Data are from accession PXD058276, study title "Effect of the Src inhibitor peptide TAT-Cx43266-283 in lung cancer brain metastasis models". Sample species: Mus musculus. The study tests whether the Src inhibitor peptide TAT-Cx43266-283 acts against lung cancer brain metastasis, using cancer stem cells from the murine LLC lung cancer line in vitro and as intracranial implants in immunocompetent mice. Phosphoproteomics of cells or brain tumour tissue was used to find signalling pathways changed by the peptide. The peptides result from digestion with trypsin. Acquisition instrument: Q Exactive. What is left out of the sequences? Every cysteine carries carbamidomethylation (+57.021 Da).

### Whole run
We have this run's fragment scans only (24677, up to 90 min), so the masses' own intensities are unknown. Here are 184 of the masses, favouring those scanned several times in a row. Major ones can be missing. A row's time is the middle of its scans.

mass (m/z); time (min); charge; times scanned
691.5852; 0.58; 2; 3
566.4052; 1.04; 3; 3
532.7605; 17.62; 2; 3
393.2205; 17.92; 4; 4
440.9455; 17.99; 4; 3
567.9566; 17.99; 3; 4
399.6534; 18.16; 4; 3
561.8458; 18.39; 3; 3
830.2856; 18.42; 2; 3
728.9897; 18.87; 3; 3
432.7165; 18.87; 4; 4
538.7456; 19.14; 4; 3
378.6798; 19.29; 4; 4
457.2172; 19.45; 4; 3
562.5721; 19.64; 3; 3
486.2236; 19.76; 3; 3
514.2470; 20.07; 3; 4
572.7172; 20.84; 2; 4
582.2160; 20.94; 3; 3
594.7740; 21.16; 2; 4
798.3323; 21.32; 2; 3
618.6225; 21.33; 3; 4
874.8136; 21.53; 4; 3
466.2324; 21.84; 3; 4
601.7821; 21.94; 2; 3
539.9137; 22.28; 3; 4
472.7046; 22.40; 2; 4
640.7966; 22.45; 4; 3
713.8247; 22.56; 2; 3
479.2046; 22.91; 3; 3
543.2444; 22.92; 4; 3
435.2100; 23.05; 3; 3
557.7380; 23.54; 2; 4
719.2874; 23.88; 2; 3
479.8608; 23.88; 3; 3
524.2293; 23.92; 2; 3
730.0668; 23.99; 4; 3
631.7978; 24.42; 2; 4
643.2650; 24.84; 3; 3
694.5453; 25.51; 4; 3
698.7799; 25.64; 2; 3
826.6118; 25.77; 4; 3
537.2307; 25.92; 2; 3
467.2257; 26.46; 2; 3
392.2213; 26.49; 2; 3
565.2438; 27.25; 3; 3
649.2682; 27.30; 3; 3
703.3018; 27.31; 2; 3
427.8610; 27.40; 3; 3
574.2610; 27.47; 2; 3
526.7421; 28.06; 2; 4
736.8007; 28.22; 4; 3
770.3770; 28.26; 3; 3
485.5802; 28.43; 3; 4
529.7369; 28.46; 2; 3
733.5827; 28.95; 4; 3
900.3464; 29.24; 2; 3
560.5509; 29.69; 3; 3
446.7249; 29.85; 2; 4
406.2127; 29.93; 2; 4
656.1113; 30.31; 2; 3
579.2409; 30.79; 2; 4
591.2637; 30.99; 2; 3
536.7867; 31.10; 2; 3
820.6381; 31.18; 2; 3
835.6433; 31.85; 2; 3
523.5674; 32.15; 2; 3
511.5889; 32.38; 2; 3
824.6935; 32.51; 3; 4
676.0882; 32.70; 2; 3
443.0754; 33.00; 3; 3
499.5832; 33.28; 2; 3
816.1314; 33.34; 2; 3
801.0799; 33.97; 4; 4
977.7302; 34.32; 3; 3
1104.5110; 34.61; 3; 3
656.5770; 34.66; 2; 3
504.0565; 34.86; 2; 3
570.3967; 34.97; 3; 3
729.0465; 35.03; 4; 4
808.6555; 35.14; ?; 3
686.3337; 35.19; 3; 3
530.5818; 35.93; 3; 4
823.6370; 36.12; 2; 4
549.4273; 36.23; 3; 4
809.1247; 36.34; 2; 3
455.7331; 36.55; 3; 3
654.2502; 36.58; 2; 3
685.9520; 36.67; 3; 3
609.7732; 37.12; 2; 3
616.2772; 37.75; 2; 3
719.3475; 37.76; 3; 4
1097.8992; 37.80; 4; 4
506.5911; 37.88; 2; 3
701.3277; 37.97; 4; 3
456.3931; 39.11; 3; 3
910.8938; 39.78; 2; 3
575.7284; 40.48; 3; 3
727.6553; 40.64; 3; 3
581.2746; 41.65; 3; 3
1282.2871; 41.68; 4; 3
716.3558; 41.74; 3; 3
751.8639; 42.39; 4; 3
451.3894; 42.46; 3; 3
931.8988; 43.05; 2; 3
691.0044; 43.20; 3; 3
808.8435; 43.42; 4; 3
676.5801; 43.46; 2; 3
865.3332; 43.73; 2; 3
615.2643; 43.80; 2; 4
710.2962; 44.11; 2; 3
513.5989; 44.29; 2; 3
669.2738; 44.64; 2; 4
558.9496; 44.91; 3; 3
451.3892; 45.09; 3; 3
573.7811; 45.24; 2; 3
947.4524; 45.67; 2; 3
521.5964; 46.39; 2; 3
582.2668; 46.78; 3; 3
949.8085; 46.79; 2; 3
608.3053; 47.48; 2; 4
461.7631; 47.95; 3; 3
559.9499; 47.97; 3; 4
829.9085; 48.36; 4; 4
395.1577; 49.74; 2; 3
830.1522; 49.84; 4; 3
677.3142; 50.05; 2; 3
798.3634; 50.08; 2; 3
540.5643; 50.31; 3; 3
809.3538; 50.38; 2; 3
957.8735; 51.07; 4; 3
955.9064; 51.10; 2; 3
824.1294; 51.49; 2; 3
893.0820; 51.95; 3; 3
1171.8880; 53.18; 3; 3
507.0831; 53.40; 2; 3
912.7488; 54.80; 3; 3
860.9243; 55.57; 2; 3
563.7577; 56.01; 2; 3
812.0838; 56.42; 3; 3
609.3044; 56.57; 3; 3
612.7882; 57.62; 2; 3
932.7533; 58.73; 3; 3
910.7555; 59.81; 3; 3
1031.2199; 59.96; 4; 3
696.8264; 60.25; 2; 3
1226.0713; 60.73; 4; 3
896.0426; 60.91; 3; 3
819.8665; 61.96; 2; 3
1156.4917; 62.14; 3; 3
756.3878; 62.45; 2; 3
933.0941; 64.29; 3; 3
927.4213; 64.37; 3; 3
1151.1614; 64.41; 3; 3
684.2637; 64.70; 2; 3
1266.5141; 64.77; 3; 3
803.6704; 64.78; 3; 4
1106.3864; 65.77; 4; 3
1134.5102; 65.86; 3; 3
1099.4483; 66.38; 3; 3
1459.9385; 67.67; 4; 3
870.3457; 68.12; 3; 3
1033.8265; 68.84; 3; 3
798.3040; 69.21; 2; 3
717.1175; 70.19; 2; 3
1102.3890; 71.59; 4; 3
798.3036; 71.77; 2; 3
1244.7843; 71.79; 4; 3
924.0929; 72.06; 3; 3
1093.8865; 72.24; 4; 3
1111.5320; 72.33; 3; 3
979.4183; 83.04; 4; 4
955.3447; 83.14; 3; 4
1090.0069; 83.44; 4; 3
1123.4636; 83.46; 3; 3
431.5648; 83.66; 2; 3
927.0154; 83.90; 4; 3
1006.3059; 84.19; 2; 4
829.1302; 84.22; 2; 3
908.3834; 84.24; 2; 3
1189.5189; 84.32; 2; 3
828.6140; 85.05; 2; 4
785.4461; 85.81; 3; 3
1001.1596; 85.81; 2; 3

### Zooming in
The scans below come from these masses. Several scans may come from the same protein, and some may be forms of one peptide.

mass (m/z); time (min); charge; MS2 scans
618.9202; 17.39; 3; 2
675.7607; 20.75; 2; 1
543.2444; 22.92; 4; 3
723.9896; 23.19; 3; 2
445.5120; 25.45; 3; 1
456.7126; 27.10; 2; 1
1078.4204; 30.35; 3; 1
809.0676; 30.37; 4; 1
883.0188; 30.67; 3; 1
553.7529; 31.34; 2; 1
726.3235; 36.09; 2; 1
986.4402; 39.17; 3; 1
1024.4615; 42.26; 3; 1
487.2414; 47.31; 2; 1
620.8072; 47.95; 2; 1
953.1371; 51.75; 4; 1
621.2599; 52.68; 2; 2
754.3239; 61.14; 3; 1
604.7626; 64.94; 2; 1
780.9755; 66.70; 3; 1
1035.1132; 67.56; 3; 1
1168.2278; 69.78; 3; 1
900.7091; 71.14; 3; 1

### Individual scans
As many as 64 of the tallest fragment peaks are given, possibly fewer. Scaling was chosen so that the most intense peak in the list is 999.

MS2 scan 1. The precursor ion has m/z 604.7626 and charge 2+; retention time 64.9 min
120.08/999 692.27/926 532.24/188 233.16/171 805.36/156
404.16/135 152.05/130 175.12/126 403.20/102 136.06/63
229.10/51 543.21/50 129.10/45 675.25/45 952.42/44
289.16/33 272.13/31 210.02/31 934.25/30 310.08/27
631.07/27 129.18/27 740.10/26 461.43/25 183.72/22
ID: DEEGVFENNR (0.55)
Labelled peaks: imm. F (120.08), y4 (532.24), y1 (175.12), y3 (403.20), y2 (289.16), y2-NH3 (272.13)

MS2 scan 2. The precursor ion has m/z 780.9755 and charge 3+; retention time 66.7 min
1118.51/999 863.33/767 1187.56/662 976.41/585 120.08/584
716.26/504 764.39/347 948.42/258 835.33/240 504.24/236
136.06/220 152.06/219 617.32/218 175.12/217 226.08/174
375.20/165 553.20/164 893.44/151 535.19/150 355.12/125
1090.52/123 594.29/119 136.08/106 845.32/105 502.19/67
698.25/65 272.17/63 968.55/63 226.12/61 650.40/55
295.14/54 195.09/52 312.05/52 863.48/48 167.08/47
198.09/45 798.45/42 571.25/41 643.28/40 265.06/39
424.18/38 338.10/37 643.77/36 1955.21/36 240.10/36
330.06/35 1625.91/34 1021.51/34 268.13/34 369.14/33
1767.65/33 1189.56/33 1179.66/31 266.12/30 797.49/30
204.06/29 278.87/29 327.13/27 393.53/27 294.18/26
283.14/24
ID: HGAGDDY[Phospho]FIPS[Phospho]QEFLEAER (0.99)
Labelled peaks: y10-H3PO4 (1187.56), imm. F (120.08), y6 (764.39), y4 (504.24), y5 (617.32), y1 (175.12), y3 (375.20), b6 (553.20), y7 (893.44), b6-H2O (535.19), y9-H3PO4 (1090.52), y10-H3PO4²⁺ (594.29), imm. Y (136.08), b2 (195.09), y10²⁺ (643.28), y8 (1021.51), b3 (266.12)

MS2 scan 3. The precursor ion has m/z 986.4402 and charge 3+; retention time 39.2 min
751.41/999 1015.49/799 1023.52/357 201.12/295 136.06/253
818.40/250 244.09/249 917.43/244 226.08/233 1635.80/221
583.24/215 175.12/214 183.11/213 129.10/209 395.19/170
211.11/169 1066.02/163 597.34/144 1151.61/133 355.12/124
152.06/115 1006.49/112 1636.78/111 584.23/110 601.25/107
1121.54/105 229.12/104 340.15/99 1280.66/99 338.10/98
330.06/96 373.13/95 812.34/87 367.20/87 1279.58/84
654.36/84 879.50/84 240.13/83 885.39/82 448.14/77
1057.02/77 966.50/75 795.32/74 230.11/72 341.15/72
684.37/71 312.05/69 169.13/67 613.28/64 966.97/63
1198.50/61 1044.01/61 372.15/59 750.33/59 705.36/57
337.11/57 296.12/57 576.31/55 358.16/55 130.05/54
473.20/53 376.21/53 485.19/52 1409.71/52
ID: EVENEQTPVS[Phospho]EPEEEKGSQPGPPVER (0.99)
Labelled peaks: y7 (751.41), y19-H3PO4²⁺ (1015.49), y10 (1023.52), a2 (201.12), y15²⁺ (818.40), int EN (244.09), y17-H3PO4²⁺ (917.43), int EN-H2O (226.08), y15 (1635.80), b5-H2O (583.24), y1 (175.12), b2-H2O (211.11), y20-H3PO4²⁺ (1066.02), y5 (597.34), y11 (1151.61), int ENE-H2O (355.12), y10-NH3 (1006.49), b5 (601.25), b2 (229.12), b3-H2O (340.15), y12 (1280.66), int ENE (373.13), b7-H2O (812.34), y6 (654.36), y9 (966.50), int QT (230.11), int PEEEK (613.28), y18-H3PO4²⁺ (966.97), int NEQ (372.15), y13²⁺ (705.36), y11²⁺ (576.31), b3 (358.16), int NEQT (473.20), y7²⁺ (376.21), int EPEE (485.19), y13 (1409.71)

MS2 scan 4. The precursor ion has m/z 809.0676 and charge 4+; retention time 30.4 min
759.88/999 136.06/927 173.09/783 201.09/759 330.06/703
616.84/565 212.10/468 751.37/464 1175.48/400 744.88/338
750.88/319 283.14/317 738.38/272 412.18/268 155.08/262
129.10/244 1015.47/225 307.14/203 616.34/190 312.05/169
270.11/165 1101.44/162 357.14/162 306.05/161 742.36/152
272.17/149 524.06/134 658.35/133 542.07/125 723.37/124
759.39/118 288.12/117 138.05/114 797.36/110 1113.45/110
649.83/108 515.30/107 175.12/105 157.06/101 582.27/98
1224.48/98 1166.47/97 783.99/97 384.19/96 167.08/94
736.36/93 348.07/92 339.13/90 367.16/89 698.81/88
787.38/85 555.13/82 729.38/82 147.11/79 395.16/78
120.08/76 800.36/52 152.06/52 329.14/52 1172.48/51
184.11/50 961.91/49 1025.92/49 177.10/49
ID: AESSPNAEPSDEGNSREHS[Phospho]AGSCTNFQCK (0.55); or AESSPNAEPSDEGNS[Phospho]REHSAGSCTNFQCK (0.30); or AESSPNAEPS[Phospho]DEGNSREHSAGSCTNFQCK (0.05)
Too few site-determining ions to place the modification firmly.
Labelled peaks (first sequence): a2 (173.09), b2 (201.09), y21-H3PO4²⁺ (1175.48), int PNA (283.14), int PNAE (412.18), y1-H2O (129.10), y2 (307.14), b3-H2O (270.11), y9 (1101.44), b4-H2O (357.14), b3 (288.12), y6 (797.36), y4 (582.27), y1 (147.11), imm. F (120.08), y10 (1172.48), y18-H3PO4²⁺ (1025.92)

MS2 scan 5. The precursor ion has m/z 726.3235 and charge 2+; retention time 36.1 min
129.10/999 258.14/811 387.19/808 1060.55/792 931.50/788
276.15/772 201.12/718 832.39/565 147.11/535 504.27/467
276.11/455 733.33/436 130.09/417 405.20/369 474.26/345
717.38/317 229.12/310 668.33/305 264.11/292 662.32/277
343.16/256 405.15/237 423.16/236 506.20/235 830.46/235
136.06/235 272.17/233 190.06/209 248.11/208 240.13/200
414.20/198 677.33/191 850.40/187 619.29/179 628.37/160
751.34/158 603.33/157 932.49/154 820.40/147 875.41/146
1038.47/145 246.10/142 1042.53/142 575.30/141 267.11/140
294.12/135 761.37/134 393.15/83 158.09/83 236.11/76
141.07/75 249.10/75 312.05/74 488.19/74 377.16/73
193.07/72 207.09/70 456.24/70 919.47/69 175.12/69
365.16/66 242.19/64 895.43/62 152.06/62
ID: S[Phospho]SHETLNVVEEK (0.50); or SS[Phospho]HETLNVVEEK (0.50)
Too few site-determining ions to place the modification firmly.
Labelled peaks (first sequence): y1-H2O (129.10), y2-H2O (258.14), y3-H2O (387.19), y9 (1060.55), y8 (931.50), y2 (276.15), int VE-CO (201.12), y1 (147.11), y4 (504.27), y1-NH3 (130.09), y3 (405.20), y6 (717.38), int VE (229.12), b4-H3PO4 (423.16), y7 (830.46), prec-H3PO4²⁺ (677.33), b8-H3PO4 (850.40), b7-H3PO4 (751.34), y5 (603.33), int HE (267.11), b3-H3PO4 (294.12), int HE-H2O (249.10)

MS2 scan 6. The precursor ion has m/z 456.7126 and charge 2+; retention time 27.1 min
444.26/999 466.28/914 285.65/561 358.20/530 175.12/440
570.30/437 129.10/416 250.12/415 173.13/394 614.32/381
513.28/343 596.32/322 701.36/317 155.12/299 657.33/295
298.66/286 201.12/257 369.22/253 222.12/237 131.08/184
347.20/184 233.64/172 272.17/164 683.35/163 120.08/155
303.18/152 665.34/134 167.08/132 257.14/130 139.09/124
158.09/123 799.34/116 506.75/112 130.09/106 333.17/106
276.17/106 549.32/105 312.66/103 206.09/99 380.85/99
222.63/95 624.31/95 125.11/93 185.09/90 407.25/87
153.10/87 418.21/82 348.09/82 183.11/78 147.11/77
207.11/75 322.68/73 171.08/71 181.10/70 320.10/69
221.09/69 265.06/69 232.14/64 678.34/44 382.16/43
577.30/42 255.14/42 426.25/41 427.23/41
ID: LSTS[Phospho]PATR (0.99)
Labelled peaks: y4 (444.26), y1 (175.12), a2 (173.13), y6-H3PO4 (614.32), y5-H3PO4 (513.28), y7-H3PO4 (701.36), b2 (201.12), y3 (347.20), y5-H3PO4²⁺ (257.14), y1-NH3 (158.09), y7 (799.34), y2 (276.17), y4²⁺ (222.63), b2-H2O (183.11), y4-H2O (426.25), y4-NH3 (427.23)

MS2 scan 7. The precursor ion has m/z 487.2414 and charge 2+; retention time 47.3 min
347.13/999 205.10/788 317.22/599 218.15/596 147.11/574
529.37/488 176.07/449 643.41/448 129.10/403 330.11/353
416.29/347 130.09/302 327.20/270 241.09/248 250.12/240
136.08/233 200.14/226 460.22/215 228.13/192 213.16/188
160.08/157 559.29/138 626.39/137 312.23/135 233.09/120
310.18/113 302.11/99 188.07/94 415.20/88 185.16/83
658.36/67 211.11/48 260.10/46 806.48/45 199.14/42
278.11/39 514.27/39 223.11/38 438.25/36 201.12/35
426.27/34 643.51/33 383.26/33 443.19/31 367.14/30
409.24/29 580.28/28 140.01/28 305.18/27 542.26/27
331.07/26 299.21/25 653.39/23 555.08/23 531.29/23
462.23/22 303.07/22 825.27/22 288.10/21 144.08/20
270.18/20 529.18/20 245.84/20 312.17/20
ID: S[Phospho]YNLVVAK (0.99)
Labelled peaks: b3-H3PO4 (347.13), y3 (317.22), y2 (218.15), y1 (147.11), y5 (529.37), y6 (643.41), y1-H2O (129.10), y4 (416.29), y1-NH3 (130.09), int NLV (327.20), int YN-CO (250.12), imm. Y (136.08), y2-H2O (200.14), b4-H3PO4 (460.22), int NL (228.13), int LV (213.16), b5-H3PO4 (559.29), y6-NH3 (626.39), int LVV (312.23), b2-H3PO4 (233.09), int LV-CO (185.16), b6-H3PO4 (658.36), y7 (806.48), int VV (199.14), int YN (278.11), prec-H3PO4²⁺ (438.25), y2-NH3 (201.12), int NLVV (426.27), int LVVA (383.26), a1 (140.01), b2 (331.07), y3-H2O (299.21), a2 (303.07), int VVA (270.18)

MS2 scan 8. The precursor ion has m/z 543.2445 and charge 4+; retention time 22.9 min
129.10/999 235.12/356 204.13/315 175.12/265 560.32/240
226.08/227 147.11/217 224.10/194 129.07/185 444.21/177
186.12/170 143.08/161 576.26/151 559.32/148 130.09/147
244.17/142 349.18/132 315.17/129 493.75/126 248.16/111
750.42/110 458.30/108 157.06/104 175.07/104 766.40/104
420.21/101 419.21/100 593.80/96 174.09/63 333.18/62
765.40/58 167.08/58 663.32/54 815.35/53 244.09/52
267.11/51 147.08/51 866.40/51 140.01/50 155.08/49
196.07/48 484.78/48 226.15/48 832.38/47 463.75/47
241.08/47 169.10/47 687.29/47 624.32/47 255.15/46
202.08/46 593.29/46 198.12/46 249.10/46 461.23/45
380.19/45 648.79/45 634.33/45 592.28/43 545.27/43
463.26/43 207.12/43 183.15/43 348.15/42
ID: AAGS[Phospho]KEHIPHTEQQDQEGK (0.95)
Labelled peaks: y1-H2O (129.10), y2 (204.13), y1 (147.11), y4-NH3 (444.21), y2-H2O (186.12), b2 (143.08), y5 (576.26), y1-NH3 (130.09), y3-H2O (315.17), y3 (333.18), b7-H3PO4 (663.32), y7-NH3 (815.35), y7 (832.38), y6-NH3 (687.29), y4 (461.23), int EHI (380.19), y11²⁺ (648.79)

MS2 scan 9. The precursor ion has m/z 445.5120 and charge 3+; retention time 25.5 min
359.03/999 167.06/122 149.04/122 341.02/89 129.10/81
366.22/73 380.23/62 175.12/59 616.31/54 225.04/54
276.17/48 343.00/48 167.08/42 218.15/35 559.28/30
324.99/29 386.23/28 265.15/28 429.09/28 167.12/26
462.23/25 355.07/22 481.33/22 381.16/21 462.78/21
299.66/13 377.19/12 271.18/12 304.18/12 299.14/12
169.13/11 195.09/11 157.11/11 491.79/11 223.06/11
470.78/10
ID: EMS[Phospho]PGHGPGETR (0.90)
Labelled peaks: y1 (175.12), y6 (616.31), y2 (276.17), y5 (559.28), y4 (462.23), y7²⁺ (377.19), y1-H2O (157.11)

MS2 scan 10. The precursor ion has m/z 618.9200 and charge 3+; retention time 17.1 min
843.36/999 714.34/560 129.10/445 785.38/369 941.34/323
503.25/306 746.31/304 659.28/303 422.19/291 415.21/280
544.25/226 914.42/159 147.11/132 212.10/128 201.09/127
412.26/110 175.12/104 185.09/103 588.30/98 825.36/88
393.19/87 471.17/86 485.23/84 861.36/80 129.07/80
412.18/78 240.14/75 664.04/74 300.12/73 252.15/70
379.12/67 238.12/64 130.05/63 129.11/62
ID: KAESSPNAEPSDEGNS[Phospho]R (0.99)
Labelled peaks: y8-H3PO4 (843.36), b7 (714.34), b8 (785.38), y8 (941.34), b5 (503.25), y7-H3PO4 (746.31), y6-H3PO4 (659.28), y8-H3PO4²⁺ (422.19), y4-H3PO4 (415.21), y5-H3PO4 (544.25), b9 (914.42), int PN (212.10), int AE (201.09), y1 (175.12), int SP (185.09), b8²⁺ (393.19), y8²⁺ (471.17), b5-H2O (485.23), int PNAE (412.18), int PSD (300.12)

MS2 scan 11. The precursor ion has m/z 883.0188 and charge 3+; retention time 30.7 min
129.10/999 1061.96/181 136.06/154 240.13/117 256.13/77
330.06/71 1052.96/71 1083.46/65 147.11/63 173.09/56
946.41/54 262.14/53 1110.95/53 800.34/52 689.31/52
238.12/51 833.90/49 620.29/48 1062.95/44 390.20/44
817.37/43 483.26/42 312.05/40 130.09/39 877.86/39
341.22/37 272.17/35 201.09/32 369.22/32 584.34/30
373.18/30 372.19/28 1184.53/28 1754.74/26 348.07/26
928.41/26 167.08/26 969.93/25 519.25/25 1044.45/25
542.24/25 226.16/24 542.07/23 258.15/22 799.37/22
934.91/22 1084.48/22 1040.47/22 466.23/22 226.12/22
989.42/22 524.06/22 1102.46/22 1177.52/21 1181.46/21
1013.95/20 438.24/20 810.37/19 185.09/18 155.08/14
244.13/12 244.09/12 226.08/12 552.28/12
ID: AEKPS[Phospho]ALNSEEETHEQS[Phospho]TEQDK (0.65); or AEKPSALNS[Phospho]EEETHEQS[Phospho]TEQDK (0.30)
Too few site-determining ions to place the modification firmly.
Labelled peaks (first sequence): y1-H2O (129.10), y9-H3PO4 (1083.46), y1 (147.11), a2 (173.09), y8-H3PO4 (946.41), y2 (262.14), y19-H3PO4²⁺ (1110.95), y6-H3PO4 (689.31), y5 (620.29), y3 (390.20), y7-H3PO4 (817.37), y1-NH3 (130.09), b2 (201.09), y3-NH3 (373.18), y3-H2O (372.19), y10-H3PO4 (1184.53), y4 (519.25), y9-H3PO4²⁺ (542.24), y9 (1181.46), y2-H2O (244.13)

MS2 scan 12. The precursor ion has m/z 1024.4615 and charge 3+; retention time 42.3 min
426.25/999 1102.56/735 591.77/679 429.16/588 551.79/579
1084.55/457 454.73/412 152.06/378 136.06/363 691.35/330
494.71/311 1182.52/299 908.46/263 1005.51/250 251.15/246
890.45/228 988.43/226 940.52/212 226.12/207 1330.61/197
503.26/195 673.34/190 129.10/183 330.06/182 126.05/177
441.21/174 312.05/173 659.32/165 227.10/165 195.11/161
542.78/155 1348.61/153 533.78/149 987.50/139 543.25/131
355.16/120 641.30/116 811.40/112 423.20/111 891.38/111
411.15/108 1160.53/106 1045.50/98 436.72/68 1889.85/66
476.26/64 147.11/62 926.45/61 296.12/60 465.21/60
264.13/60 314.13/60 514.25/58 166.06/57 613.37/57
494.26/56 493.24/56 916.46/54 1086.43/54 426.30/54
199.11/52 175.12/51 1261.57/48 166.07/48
ID: IHPQSQPQEDTSPESDIPPPPNSS[Phospho]PPGR (0.80); or IHPQSQPQEDTSPESDIPPPPNS[Phospho]SPPGR (0.15)
Too few site-determining ions to place the modification firmly.
Labelled peaks (first sequence): y4 (426.25), y11²⁺ (591.77), int PESD (429.16), y11-H3PO4 (1084.55), b6 (691.35), y9²⁺ (494.71), y11 (1182.52), b2 (251.15), y9-H3PO4 (890.45), y9 (988.43), int PQ (226.12), b12-H2O (1330.61), int PPPPN (503.26), b6-H2O (673.34), int PQSQ (441.21), int PE (227.10), int PP (195.11), y11-H3PO4²⁺ (542.78), b12 (1348.61), y10-H3PO4 (987.50), y10²⁺ (543.25), int PQE (355.16), y8 (891.38), b10 (1160.53), b9 (1045.50), b17 (1889.85), b4 (476.26), int SPE-H2O (296.12), int SPE (314.13), b9-H2O²⁺ (514.25), y10-H3PO4²⁺ (494.26), int PPPNS (493.24), b8 (916.46), int PE-CO (199.11), y1 (175.12), b11 (1261.57)

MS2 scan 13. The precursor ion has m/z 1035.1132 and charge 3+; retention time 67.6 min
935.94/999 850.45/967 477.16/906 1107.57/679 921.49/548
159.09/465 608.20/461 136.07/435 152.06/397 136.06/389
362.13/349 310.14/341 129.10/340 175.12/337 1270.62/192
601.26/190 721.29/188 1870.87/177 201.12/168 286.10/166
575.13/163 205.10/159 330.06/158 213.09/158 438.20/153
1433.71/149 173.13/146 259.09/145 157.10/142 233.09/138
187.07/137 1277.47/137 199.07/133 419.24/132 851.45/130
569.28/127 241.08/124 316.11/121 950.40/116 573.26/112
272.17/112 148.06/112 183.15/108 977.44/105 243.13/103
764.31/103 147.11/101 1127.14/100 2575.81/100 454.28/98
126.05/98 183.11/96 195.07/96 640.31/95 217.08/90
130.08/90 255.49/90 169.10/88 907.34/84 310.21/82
ID: S[Phospho]YEDMIGEEVPPDQYYWAPLAQHER (0.99)
Labelled peaks: y15²⁺ (935.94), y7 (850.45), b4-H3PO4 (477.16), y9 (1107.57), y8 (921.49), imm. W (159.09), b5-H3PO4 (608.20), imm. Y (136.07), b3-H3PO4 (362.13), int PPD (310.14), y1 (175.12), y10 (1270.62), int PPDQY (601.26), b6-H3PO4 (721.29), y15 (1870.87), b4 (575.13), int PD (213.09), int PPDQ (438.20), y11 (1433.71), int EE (259.09), b2-H3PO4 (233.09), int GE (187.07), y4 (569.28), int EE-H2O (241.08), int GEE (316.11), y5 (640.31), int AP (169.10), b8-H3PO4 (907.34)

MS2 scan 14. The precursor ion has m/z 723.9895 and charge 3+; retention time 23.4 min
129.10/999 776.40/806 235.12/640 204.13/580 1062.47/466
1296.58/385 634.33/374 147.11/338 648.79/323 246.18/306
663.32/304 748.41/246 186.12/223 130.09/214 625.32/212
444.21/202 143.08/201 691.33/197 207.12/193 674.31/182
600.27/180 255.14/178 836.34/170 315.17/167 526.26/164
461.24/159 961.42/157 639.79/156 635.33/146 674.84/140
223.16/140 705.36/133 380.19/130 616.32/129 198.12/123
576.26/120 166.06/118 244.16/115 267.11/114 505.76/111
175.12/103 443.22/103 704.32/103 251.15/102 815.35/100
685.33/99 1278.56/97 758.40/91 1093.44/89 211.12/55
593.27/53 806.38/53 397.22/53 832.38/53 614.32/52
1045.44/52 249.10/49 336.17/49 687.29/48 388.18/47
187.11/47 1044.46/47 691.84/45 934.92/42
The same neutral mass as scan 8, in a different charge state. Recurring here: that scan's b2, y1, y2, y4, y5, y7 and y11²⁺.
ID: AAGS[Phospho]KEHIPHTEQQDQEGK (0.99)
Labelled peaks: y1-H2O (129.10), b8-H3PO4 (776.40), int PH (235.12), y2 (204.13), y9 (1062.47), y11 (1296.58), y1 (147.11), y11²⁺ (648.79), b7-H3PO4 (663.32), y2-H2O (186.12), y1-NH3 (130.09), y4-NH3 (444.21), b2 (143.08), prec-H3PO4³⁺ (691.33), int PH-CO (207.12), y10²⁺ (600.27), y3-H2O (315.17), b6-H3PO4 (526.26), y4 (461.24), y8 (961.42), y11-H2O²⁺ (639.79), int HI-CO (223.16), int EHI (380.19), y5 (576.26), int EH (267.11), b10-H3PO4²⁺ (505.76), y4-H2O (443.22), y6 (704.32), int HI (251.15), y7-NH3 (815.35), y11-H2O (1278.56), int PHTEQ (593.27), b15-H3PO4²⁺ (806.38), b5-H3PO4 (397.22), y7 (832.38), y9-NH3 (1045.44), int EH-H2O (249.10), int PHT (336.17), y6-NH3 (687.29), y2-NH3 (187.11), y9-H2O (1044.46), b17-H3PO4²⁺ (934.92)

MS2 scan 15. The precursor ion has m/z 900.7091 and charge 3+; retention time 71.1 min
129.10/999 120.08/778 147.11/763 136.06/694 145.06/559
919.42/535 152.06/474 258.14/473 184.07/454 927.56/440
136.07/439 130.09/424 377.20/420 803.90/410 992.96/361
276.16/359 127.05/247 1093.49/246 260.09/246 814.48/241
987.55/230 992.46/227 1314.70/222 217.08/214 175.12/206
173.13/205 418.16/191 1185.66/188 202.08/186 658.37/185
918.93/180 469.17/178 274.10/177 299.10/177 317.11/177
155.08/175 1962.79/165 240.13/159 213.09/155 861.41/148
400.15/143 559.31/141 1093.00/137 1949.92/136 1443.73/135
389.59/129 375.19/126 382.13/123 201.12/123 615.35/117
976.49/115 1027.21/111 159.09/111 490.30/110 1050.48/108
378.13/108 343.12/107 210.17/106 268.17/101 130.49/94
ID: GSGDTSNFDDYEEEEIRVS[Phospho]ITEK (0.99)
Labelled peaks: y1-H2O (129.10), imm. F (120.08), y1 (147.11), b2 (145.06), y2-H2O (258.14), b3-H2O (184.07), y8-H3PO4 (927.56), imm. Y (136.07), y1-NH3 (130.09), y3 (377.20), y13-H3PO4²⁺ (803.90), y16-H3PO4²⁺ isotope (992.96), y2 (276.16), b2-H2O (127.05), int SGD (260.09), y7-H3PO4 (814.48), y16-H3PO4²⁺ (992.46), y11-H3PO4 (1314.70), int DT (217.08), b5 (418.16), y10-H3PO4 (1185.66), b3 (202.08), y6-H3PO4 (658.37), y15-H3PO4²⁺ (918.93), int GDT (274.10), b4-H2O (299.10), b4 (317.11), y14-H3PO4²⁺ (861.41), b5-H2O (400.15), y5-H3PO4 (559.31), y18-H3PO4²⁺ (1093.00), y12-H3PO4 (1443.73), y4 (490.30), int FDD (378.13)

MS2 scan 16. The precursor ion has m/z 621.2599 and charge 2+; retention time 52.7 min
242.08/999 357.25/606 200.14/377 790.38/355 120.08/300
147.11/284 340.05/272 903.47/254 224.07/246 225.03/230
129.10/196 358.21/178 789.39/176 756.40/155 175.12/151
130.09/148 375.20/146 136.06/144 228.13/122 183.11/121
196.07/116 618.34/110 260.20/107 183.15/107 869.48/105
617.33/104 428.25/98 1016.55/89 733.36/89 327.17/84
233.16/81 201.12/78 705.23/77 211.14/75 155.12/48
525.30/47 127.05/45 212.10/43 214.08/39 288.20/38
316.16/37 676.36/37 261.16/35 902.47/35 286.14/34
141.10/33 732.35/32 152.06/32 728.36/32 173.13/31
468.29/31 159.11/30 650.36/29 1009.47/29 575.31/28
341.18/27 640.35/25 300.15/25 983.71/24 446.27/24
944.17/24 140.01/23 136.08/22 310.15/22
ID: S[Phospho]GDLGDMEPLK (0.99)
Labelled peaks: b3-H3PO4 (242.08), y3 (357.25), y1 (147.11), b3 (340.05), b2 (225.03), y1-H2O (129.10), y1-NH3 (130.09), y2 (260.20), y5 (617.33), b2-H3PO4 (127.05), y8 (902.47), int GDL (286.14), y4-H2O (468.29), a1 (140.01)

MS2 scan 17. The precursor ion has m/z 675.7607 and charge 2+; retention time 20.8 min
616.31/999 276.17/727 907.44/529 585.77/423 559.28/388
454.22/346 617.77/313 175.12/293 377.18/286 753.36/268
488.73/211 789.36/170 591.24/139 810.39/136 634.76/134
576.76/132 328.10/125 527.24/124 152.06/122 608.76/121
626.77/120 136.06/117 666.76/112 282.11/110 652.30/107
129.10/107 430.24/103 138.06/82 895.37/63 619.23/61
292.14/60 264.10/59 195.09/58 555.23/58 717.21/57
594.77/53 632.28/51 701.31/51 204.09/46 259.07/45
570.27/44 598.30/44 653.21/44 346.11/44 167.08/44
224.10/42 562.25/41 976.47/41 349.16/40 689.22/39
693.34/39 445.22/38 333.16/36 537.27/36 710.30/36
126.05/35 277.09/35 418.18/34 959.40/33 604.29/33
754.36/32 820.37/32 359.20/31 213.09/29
Relative to scan 9, this peptide measures about 15.99 Da heavier. Recurring here: scan 9's y1, y2, y5, y6 and y7²⁺.
ID: EM[Oxidation]S[Phospho]PGHGPGETR (0.99)
Labelled peaks: y6 (616.31), y2 (276.17), y9 (907.44), y5 (559.28), y9²⁺ (454.22), y1 (175.12), y7²⁺ (377.18), y7 (753.36), y10-H3PO4²⁺ (488.73), y8 (810.39), prec-H3PO4²⁺ (626.77), prec-H2O²⁺ (666.76), int PGH (292.14), int GH (195.09), b6-H2O (717.21), b2-H2O (259.07), y6-H2O (598.30), b3-H3PO4 (346.11), y11-H3PO4²⁺ (562.25), int PGHG (349.16), y9-H2O²⁺ (445.22), b2 (277.09), b2-CH4SO (213.09)

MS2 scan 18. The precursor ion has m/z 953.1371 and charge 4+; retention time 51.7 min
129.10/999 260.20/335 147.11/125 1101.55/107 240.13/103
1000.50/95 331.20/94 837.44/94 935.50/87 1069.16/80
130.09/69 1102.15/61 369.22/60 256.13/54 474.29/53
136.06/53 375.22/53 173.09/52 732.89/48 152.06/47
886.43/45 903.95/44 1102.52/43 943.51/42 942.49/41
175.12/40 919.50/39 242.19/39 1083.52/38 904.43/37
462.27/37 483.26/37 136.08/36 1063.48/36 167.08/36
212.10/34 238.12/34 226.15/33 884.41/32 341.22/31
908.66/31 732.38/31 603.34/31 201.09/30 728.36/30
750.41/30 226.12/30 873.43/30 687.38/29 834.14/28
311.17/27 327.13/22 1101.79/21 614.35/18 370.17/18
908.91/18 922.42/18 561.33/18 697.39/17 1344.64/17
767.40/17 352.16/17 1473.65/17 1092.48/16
ID: AEKPSALNS[Phospho]EEET[Phospho]HEQS[Phospho]TEQDKTYSFEVDLK (0.40); or AEKPSALNS[Phospho]EEET[Phospho]HEQST[Phospho]EQDKTYSFEVDLK (0.15); or AEKPS[Phospho]ALNS[Phospho]EEETHEQS[Phospho]TEQDKTYSFEVDLK (0.10)
Too few site-determining ions to place the modification firmly.
Labelled peaks (first sequence): y1-H2O (129.10), y2 (260.20), y1 (147.11), y9 (1101.55), y8 (1000.50), y7 (837.44), y1-NH3 (130.09), int PSA (256.13), y4 (474.29), y3 (375.22), a2 (173.09), y15-H3PO4²⁺ (886.43), y2-H2O (242.19), int PSALN (483.26), imm. Y (136.08), int PSA-H2O (238.12), y5 (603.34), b2 (201.09), y6 (750.41), b3-H2O (311.17), b7 (697.39)

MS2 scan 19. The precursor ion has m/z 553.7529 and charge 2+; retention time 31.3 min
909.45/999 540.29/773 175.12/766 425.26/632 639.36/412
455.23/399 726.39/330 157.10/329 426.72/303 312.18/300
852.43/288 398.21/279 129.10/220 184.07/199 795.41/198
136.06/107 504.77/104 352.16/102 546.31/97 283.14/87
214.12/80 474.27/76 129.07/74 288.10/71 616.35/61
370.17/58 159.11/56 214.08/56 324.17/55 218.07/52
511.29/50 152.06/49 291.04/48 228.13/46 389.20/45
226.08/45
ID: VGGS[Phospho]SVDLHR (0.95)
Labelled peaks: y9-H3PO4 (909.45), y4 (540.29), y1 (175.12), y3 (425.26), y5 (639.36), y9-H3PO4²⁺ (455.23), y6 (726.39), b2 (157.10), y8-H3PO4²⁺ (426.72), y2 (312.18), y8-H3PO4 (852.43), y7-H3PO4²⁺ (398.21), a2 (129.10), y7-H3PO4 (795.41), prec-H3PO4²⁺ (504.77), b4-H3PO4 (283.14), b3 (214.12), b5-H3PO4 (370.17)

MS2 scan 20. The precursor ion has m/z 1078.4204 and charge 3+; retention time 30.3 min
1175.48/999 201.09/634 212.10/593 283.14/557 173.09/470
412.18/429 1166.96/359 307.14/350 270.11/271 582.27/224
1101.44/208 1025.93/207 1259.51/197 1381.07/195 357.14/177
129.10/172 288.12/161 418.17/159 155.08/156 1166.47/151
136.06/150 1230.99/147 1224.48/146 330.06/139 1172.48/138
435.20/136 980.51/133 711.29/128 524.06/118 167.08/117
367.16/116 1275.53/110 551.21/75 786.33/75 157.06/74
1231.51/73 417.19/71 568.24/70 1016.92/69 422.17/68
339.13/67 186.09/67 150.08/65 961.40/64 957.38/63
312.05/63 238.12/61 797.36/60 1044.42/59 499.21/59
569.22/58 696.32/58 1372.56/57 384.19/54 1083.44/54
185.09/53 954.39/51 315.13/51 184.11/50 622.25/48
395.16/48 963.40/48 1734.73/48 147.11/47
ID: AESSPNAEPSDEGNS[Phospho]REHSAGSCTNFQCK (0.95)
Labelled peaks: y21-H3PO4²⁺ (1175.48), b2 (201.09), int PN (212.10), int PNA (283.14), a2 (173.09), int PNAE (412.18), y2 (307.14), b3-H2O (270.11), y4 (582.27), y9 (1101.44), y18-H3PO4²⁺ (1025.93), y11 (1259.51), y25-H3PO4²⁺ (1381.07), b4-H2O (357.14), y1-H2O (129.10), b3 (288.12), y3-NH3 (418.17), y21²⁺ (1224.48), y10 (1172.48), y3 (435.20), int SP-H2O (167.08), y23-H3PO4²⁺ (1275.53), b8 (786.33), y3-H2O (417.19), b6-H2O (568.24), int NA (186.09), y17-H3PO4²⁺ (961.40), y7 (957.38), y6 (797.36), y8 (1044.42), b6-NH3 (569.22), y5 (696.32), y9-H2O (1083.44), int SP (185.09), int NAE (315.13), int PN-CO (184.11), y1 (147.11)

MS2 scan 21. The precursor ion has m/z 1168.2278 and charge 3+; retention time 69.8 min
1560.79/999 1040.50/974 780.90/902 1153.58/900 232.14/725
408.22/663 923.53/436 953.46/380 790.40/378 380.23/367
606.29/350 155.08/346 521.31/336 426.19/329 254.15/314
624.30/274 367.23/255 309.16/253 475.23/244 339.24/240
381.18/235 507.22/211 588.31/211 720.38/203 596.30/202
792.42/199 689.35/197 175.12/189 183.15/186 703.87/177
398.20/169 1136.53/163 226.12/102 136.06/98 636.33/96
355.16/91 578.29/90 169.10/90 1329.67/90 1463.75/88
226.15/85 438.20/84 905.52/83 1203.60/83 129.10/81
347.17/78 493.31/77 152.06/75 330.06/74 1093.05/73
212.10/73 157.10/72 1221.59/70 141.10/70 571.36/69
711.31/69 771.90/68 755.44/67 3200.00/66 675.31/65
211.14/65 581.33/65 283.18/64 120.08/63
ID: S[Phospho]LDGAPIGVVDQSPPGEGSVPGPGVISYTTIQDGR (0.80); or SLDGAPIGVVDQS[Phospho]PPGEGSVPGPGVISYTTIQDGR (0.20)
Too few site-determining ions to place the modification firmly.
Labelled peaks (first sequence): y15 (1560.79), y9 (1040.50), y15²⁺ (780.90), y10 (1153.58), y2 (232.14), int PGPGV (408.22), y8 (953.46), y7 (790.40), int PG (155.08), int PGPGVI (521.31), b5-H3PO4 (426.19), int VPG (254.15), int PIGV (367.23), int PGPG (309.16), y4 (475.23), int PPGE (381.18), y5 (588.31), b9-H3PO4 (792.42), y6 (689.35), y1 (175.12), int PI-CO (183.15), y13²⁺ (703.87), int GAP (226.12), b7-H3PO4 (636.33), b4-H3PO4 (355.16), int AP (169.10), y14 (1463.75), int PPGEG (438.20), int GV-CO (129.10), y3 (347.17), int GPG (212.10), int GV (157.10), b13-H3PO4 (1221.59), int AP-CO (141.10), y15-H2O²⁺ (771.90), int PI (211.14), int PIGVVD (581.33)

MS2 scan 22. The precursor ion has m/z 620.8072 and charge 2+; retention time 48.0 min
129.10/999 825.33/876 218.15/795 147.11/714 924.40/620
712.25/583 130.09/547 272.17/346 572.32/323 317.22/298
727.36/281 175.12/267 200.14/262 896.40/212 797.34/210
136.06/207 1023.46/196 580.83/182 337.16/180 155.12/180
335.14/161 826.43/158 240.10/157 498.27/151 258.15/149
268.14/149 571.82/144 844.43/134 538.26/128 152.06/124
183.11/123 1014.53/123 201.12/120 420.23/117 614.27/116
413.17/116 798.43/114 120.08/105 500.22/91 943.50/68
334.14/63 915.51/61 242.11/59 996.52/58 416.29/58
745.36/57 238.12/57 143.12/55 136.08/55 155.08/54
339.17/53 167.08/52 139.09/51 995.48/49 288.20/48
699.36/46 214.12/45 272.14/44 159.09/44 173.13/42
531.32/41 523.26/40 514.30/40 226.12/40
Relative to scan 7, the neutral mass is about 267.13 Da heavier. The peaks in common include that scan's y1, y2, y3 and y4.
ID: [Gln->pyro-Glu]-QRS[Phospho]YNLVVAK (0.99)
Labelled peaks: y1-H2O (129.10), b6 (825.33), y2 (218.15), y1 (147.11), b7 (924.40), b5 (712.25), y1-NH3 (130.09), y3 (317.22), b6-H3PO4 (727.36), y2-H2O (200.14), a7 (896.40), a6 (797.34), b8 (1023.46), b3-H3PO4 (337.16), b2 (268.14), prec-H3PO4²⁺ (571.82), y2-NH3 (201.12), b5-H3PO4 (614.27), b6²⁺ (413.17), b4-H3PO4 (500.22), y4 (416.29), imm. Y (136.08), a8 (995.48)

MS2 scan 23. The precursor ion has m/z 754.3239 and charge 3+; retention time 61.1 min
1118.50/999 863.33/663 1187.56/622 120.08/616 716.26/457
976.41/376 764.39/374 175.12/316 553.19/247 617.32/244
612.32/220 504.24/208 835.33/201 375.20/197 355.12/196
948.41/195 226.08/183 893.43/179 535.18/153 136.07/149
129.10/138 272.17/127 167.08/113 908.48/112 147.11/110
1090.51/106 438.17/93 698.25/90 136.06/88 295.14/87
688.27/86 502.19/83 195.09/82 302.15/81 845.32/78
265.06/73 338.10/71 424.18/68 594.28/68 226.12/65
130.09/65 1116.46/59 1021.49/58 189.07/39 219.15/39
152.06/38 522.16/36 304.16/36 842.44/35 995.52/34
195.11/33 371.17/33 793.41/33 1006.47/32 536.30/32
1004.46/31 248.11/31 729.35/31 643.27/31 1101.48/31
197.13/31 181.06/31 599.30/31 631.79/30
Compared with scan 2, the neutral mass is about 79.95 Da lighter. The peaks in common include scan 2's y1, y3, y4, y5, y6, y7, y8 and y10²⁺.
ID: HGAGDDYFIPS[Phospho]QEFLEAER (0.99)
Labelled peaks: b8 (863.33), y10-H3PO4 (1187.56), imm. F (120.08), b7 (716.26), b9 (976.41), y6 (764.39), y1 (175.12), b6 (553.19), y5 (617.32), y4 (504.24), a8 (835.33), y3 (375.20), a9 (948.41), y7 (893.43), b6-H2O (535.18), imm. Y (136.07), y9-H3PO4 (1090.51), b5 (438.17), b7-H2O (698.25), a7 (688.27), b2 (195.09), b8-H2O (845.32), int PS[Phospho] (265.06), y10-H3PO4²⁺ (594.28), y8 (1021.49), int PS[Phospho]QE (522.16), y2 (304.16), y8-NH3 (1004.46), b3-H2O (248.11), y10²⁺ (643.27), y5-H2O (599.30)

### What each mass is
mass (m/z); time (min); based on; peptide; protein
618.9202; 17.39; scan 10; KAESSPNAEPSDEGNS[Phospho]R; Sparcl1
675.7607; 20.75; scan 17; EM[Oxidation]S[Phospho]PGHGPGETR; Epb41l2
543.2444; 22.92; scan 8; AAGS[Phospho]KEHIPHTEQQDQEGK; Sparcl1
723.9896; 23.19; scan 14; AAGS[Phospho]KEHIPHTEQQDQEGK; Sparcl1
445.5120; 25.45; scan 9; EMS[Phospho]PGHGPGETR; Epb41l2
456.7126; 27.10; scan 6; LSTS[Phospho]PATR; Tcf20
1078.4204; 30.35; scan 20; AESSPNAEPSDEGNS[Phospho]REHSAGSCTNFQCK; Sparcl1
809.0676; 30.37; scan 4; AESSPNAEPSDEGNSREHS[Phospho]AGSCTNFQCK (site uncertain); Sparcl1
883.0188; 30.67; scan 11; AEKPS[Phospho]ALNSEEETHEQS[Phospho]TEQDK (site uncertain); Sparcl1
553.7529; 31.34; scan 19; VGGS[Phospho]SVDLHR; Ctnnd1
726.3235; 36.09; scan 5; S[Phospho]SHETLNVVEEK (site uncertain); Epb41l2
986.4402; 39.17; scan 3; EVENEQTPVS[Phospho]EPEEEKGSQPGPPVER; Epb41l2
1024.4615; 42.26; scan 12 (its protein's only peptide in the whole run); IHPQSQPQEDTSPESDIPPPPNSS[Phospho]PPGR (site uncertain); Ncf2 (rests on one peptide)
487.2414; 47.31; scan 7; S[Phospho]YNLVVAK; Epb41l2
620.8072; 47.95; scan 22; [Gln->pyro-Glu]-QRS[Phospho]YNLVVAK; Epb41l2
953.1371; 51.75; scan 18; AEKPSALNS[Phospho]EEET[Phospho]HEQS[Phospho]TEQDKTYSFEVDLK (only a guess); Sparcl1, if the peptide is right
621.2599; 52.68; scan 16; S[Phospho]GDLGDMEPLK; Ctnnd1
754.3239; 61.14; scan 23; HGAGDDYFIPS[Phospho]QEFLEAER; Sparcl1
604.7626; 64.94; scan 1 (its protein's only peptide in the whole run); DEEGVFENNR (uncertain); Frrs1l, if the peptide is right (rests on one peptide)
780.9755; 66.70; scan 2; HGAGDDY[Phospho]FIPS[Phospho]QEFLEAER; Sparcl1
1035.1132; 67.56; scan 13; S[Phospho]YEDMIGEEVPPDQYYWAPLAQHER; Ctnnd1
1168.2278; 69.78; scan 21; S[Phospho]LDGAPIGVVDQSPPGEGSVPGPGVISYTTIQDGR (site uncertain); Epb41l2
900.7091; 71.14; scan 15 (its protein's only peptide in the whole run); GSGDTSNFDDYEEEEIRVS[Phospho]ITEK; Prkacb (rests on one peptide)

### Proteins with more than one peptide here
- Scans 2, 4, 8, 10, 11, 14, 20 and 23: 5 peptides of SPARC-like protein 1 (Sparcl1, P70663). These scans cover residues 62-83, 280-298, 343-361 and 396-425 of its 650 residues. Scan 18 may belong here too.
- Scans 3, 5, 7, 9, 17, 21 and 22: 6 peptides of Band 4.1-like protein 2 (Epb41l2, O70318). These scans cover residues 29-54, 84-93, 543-577, 665-676 and 696-707 of its 988 residues.
- Scans 13, 16 and 19: 3 peptides of Catenin delta-1 (Ctnnd1, P30999). These scans cover residues 265-274, 320-344 and 920-930 of its 938 residues.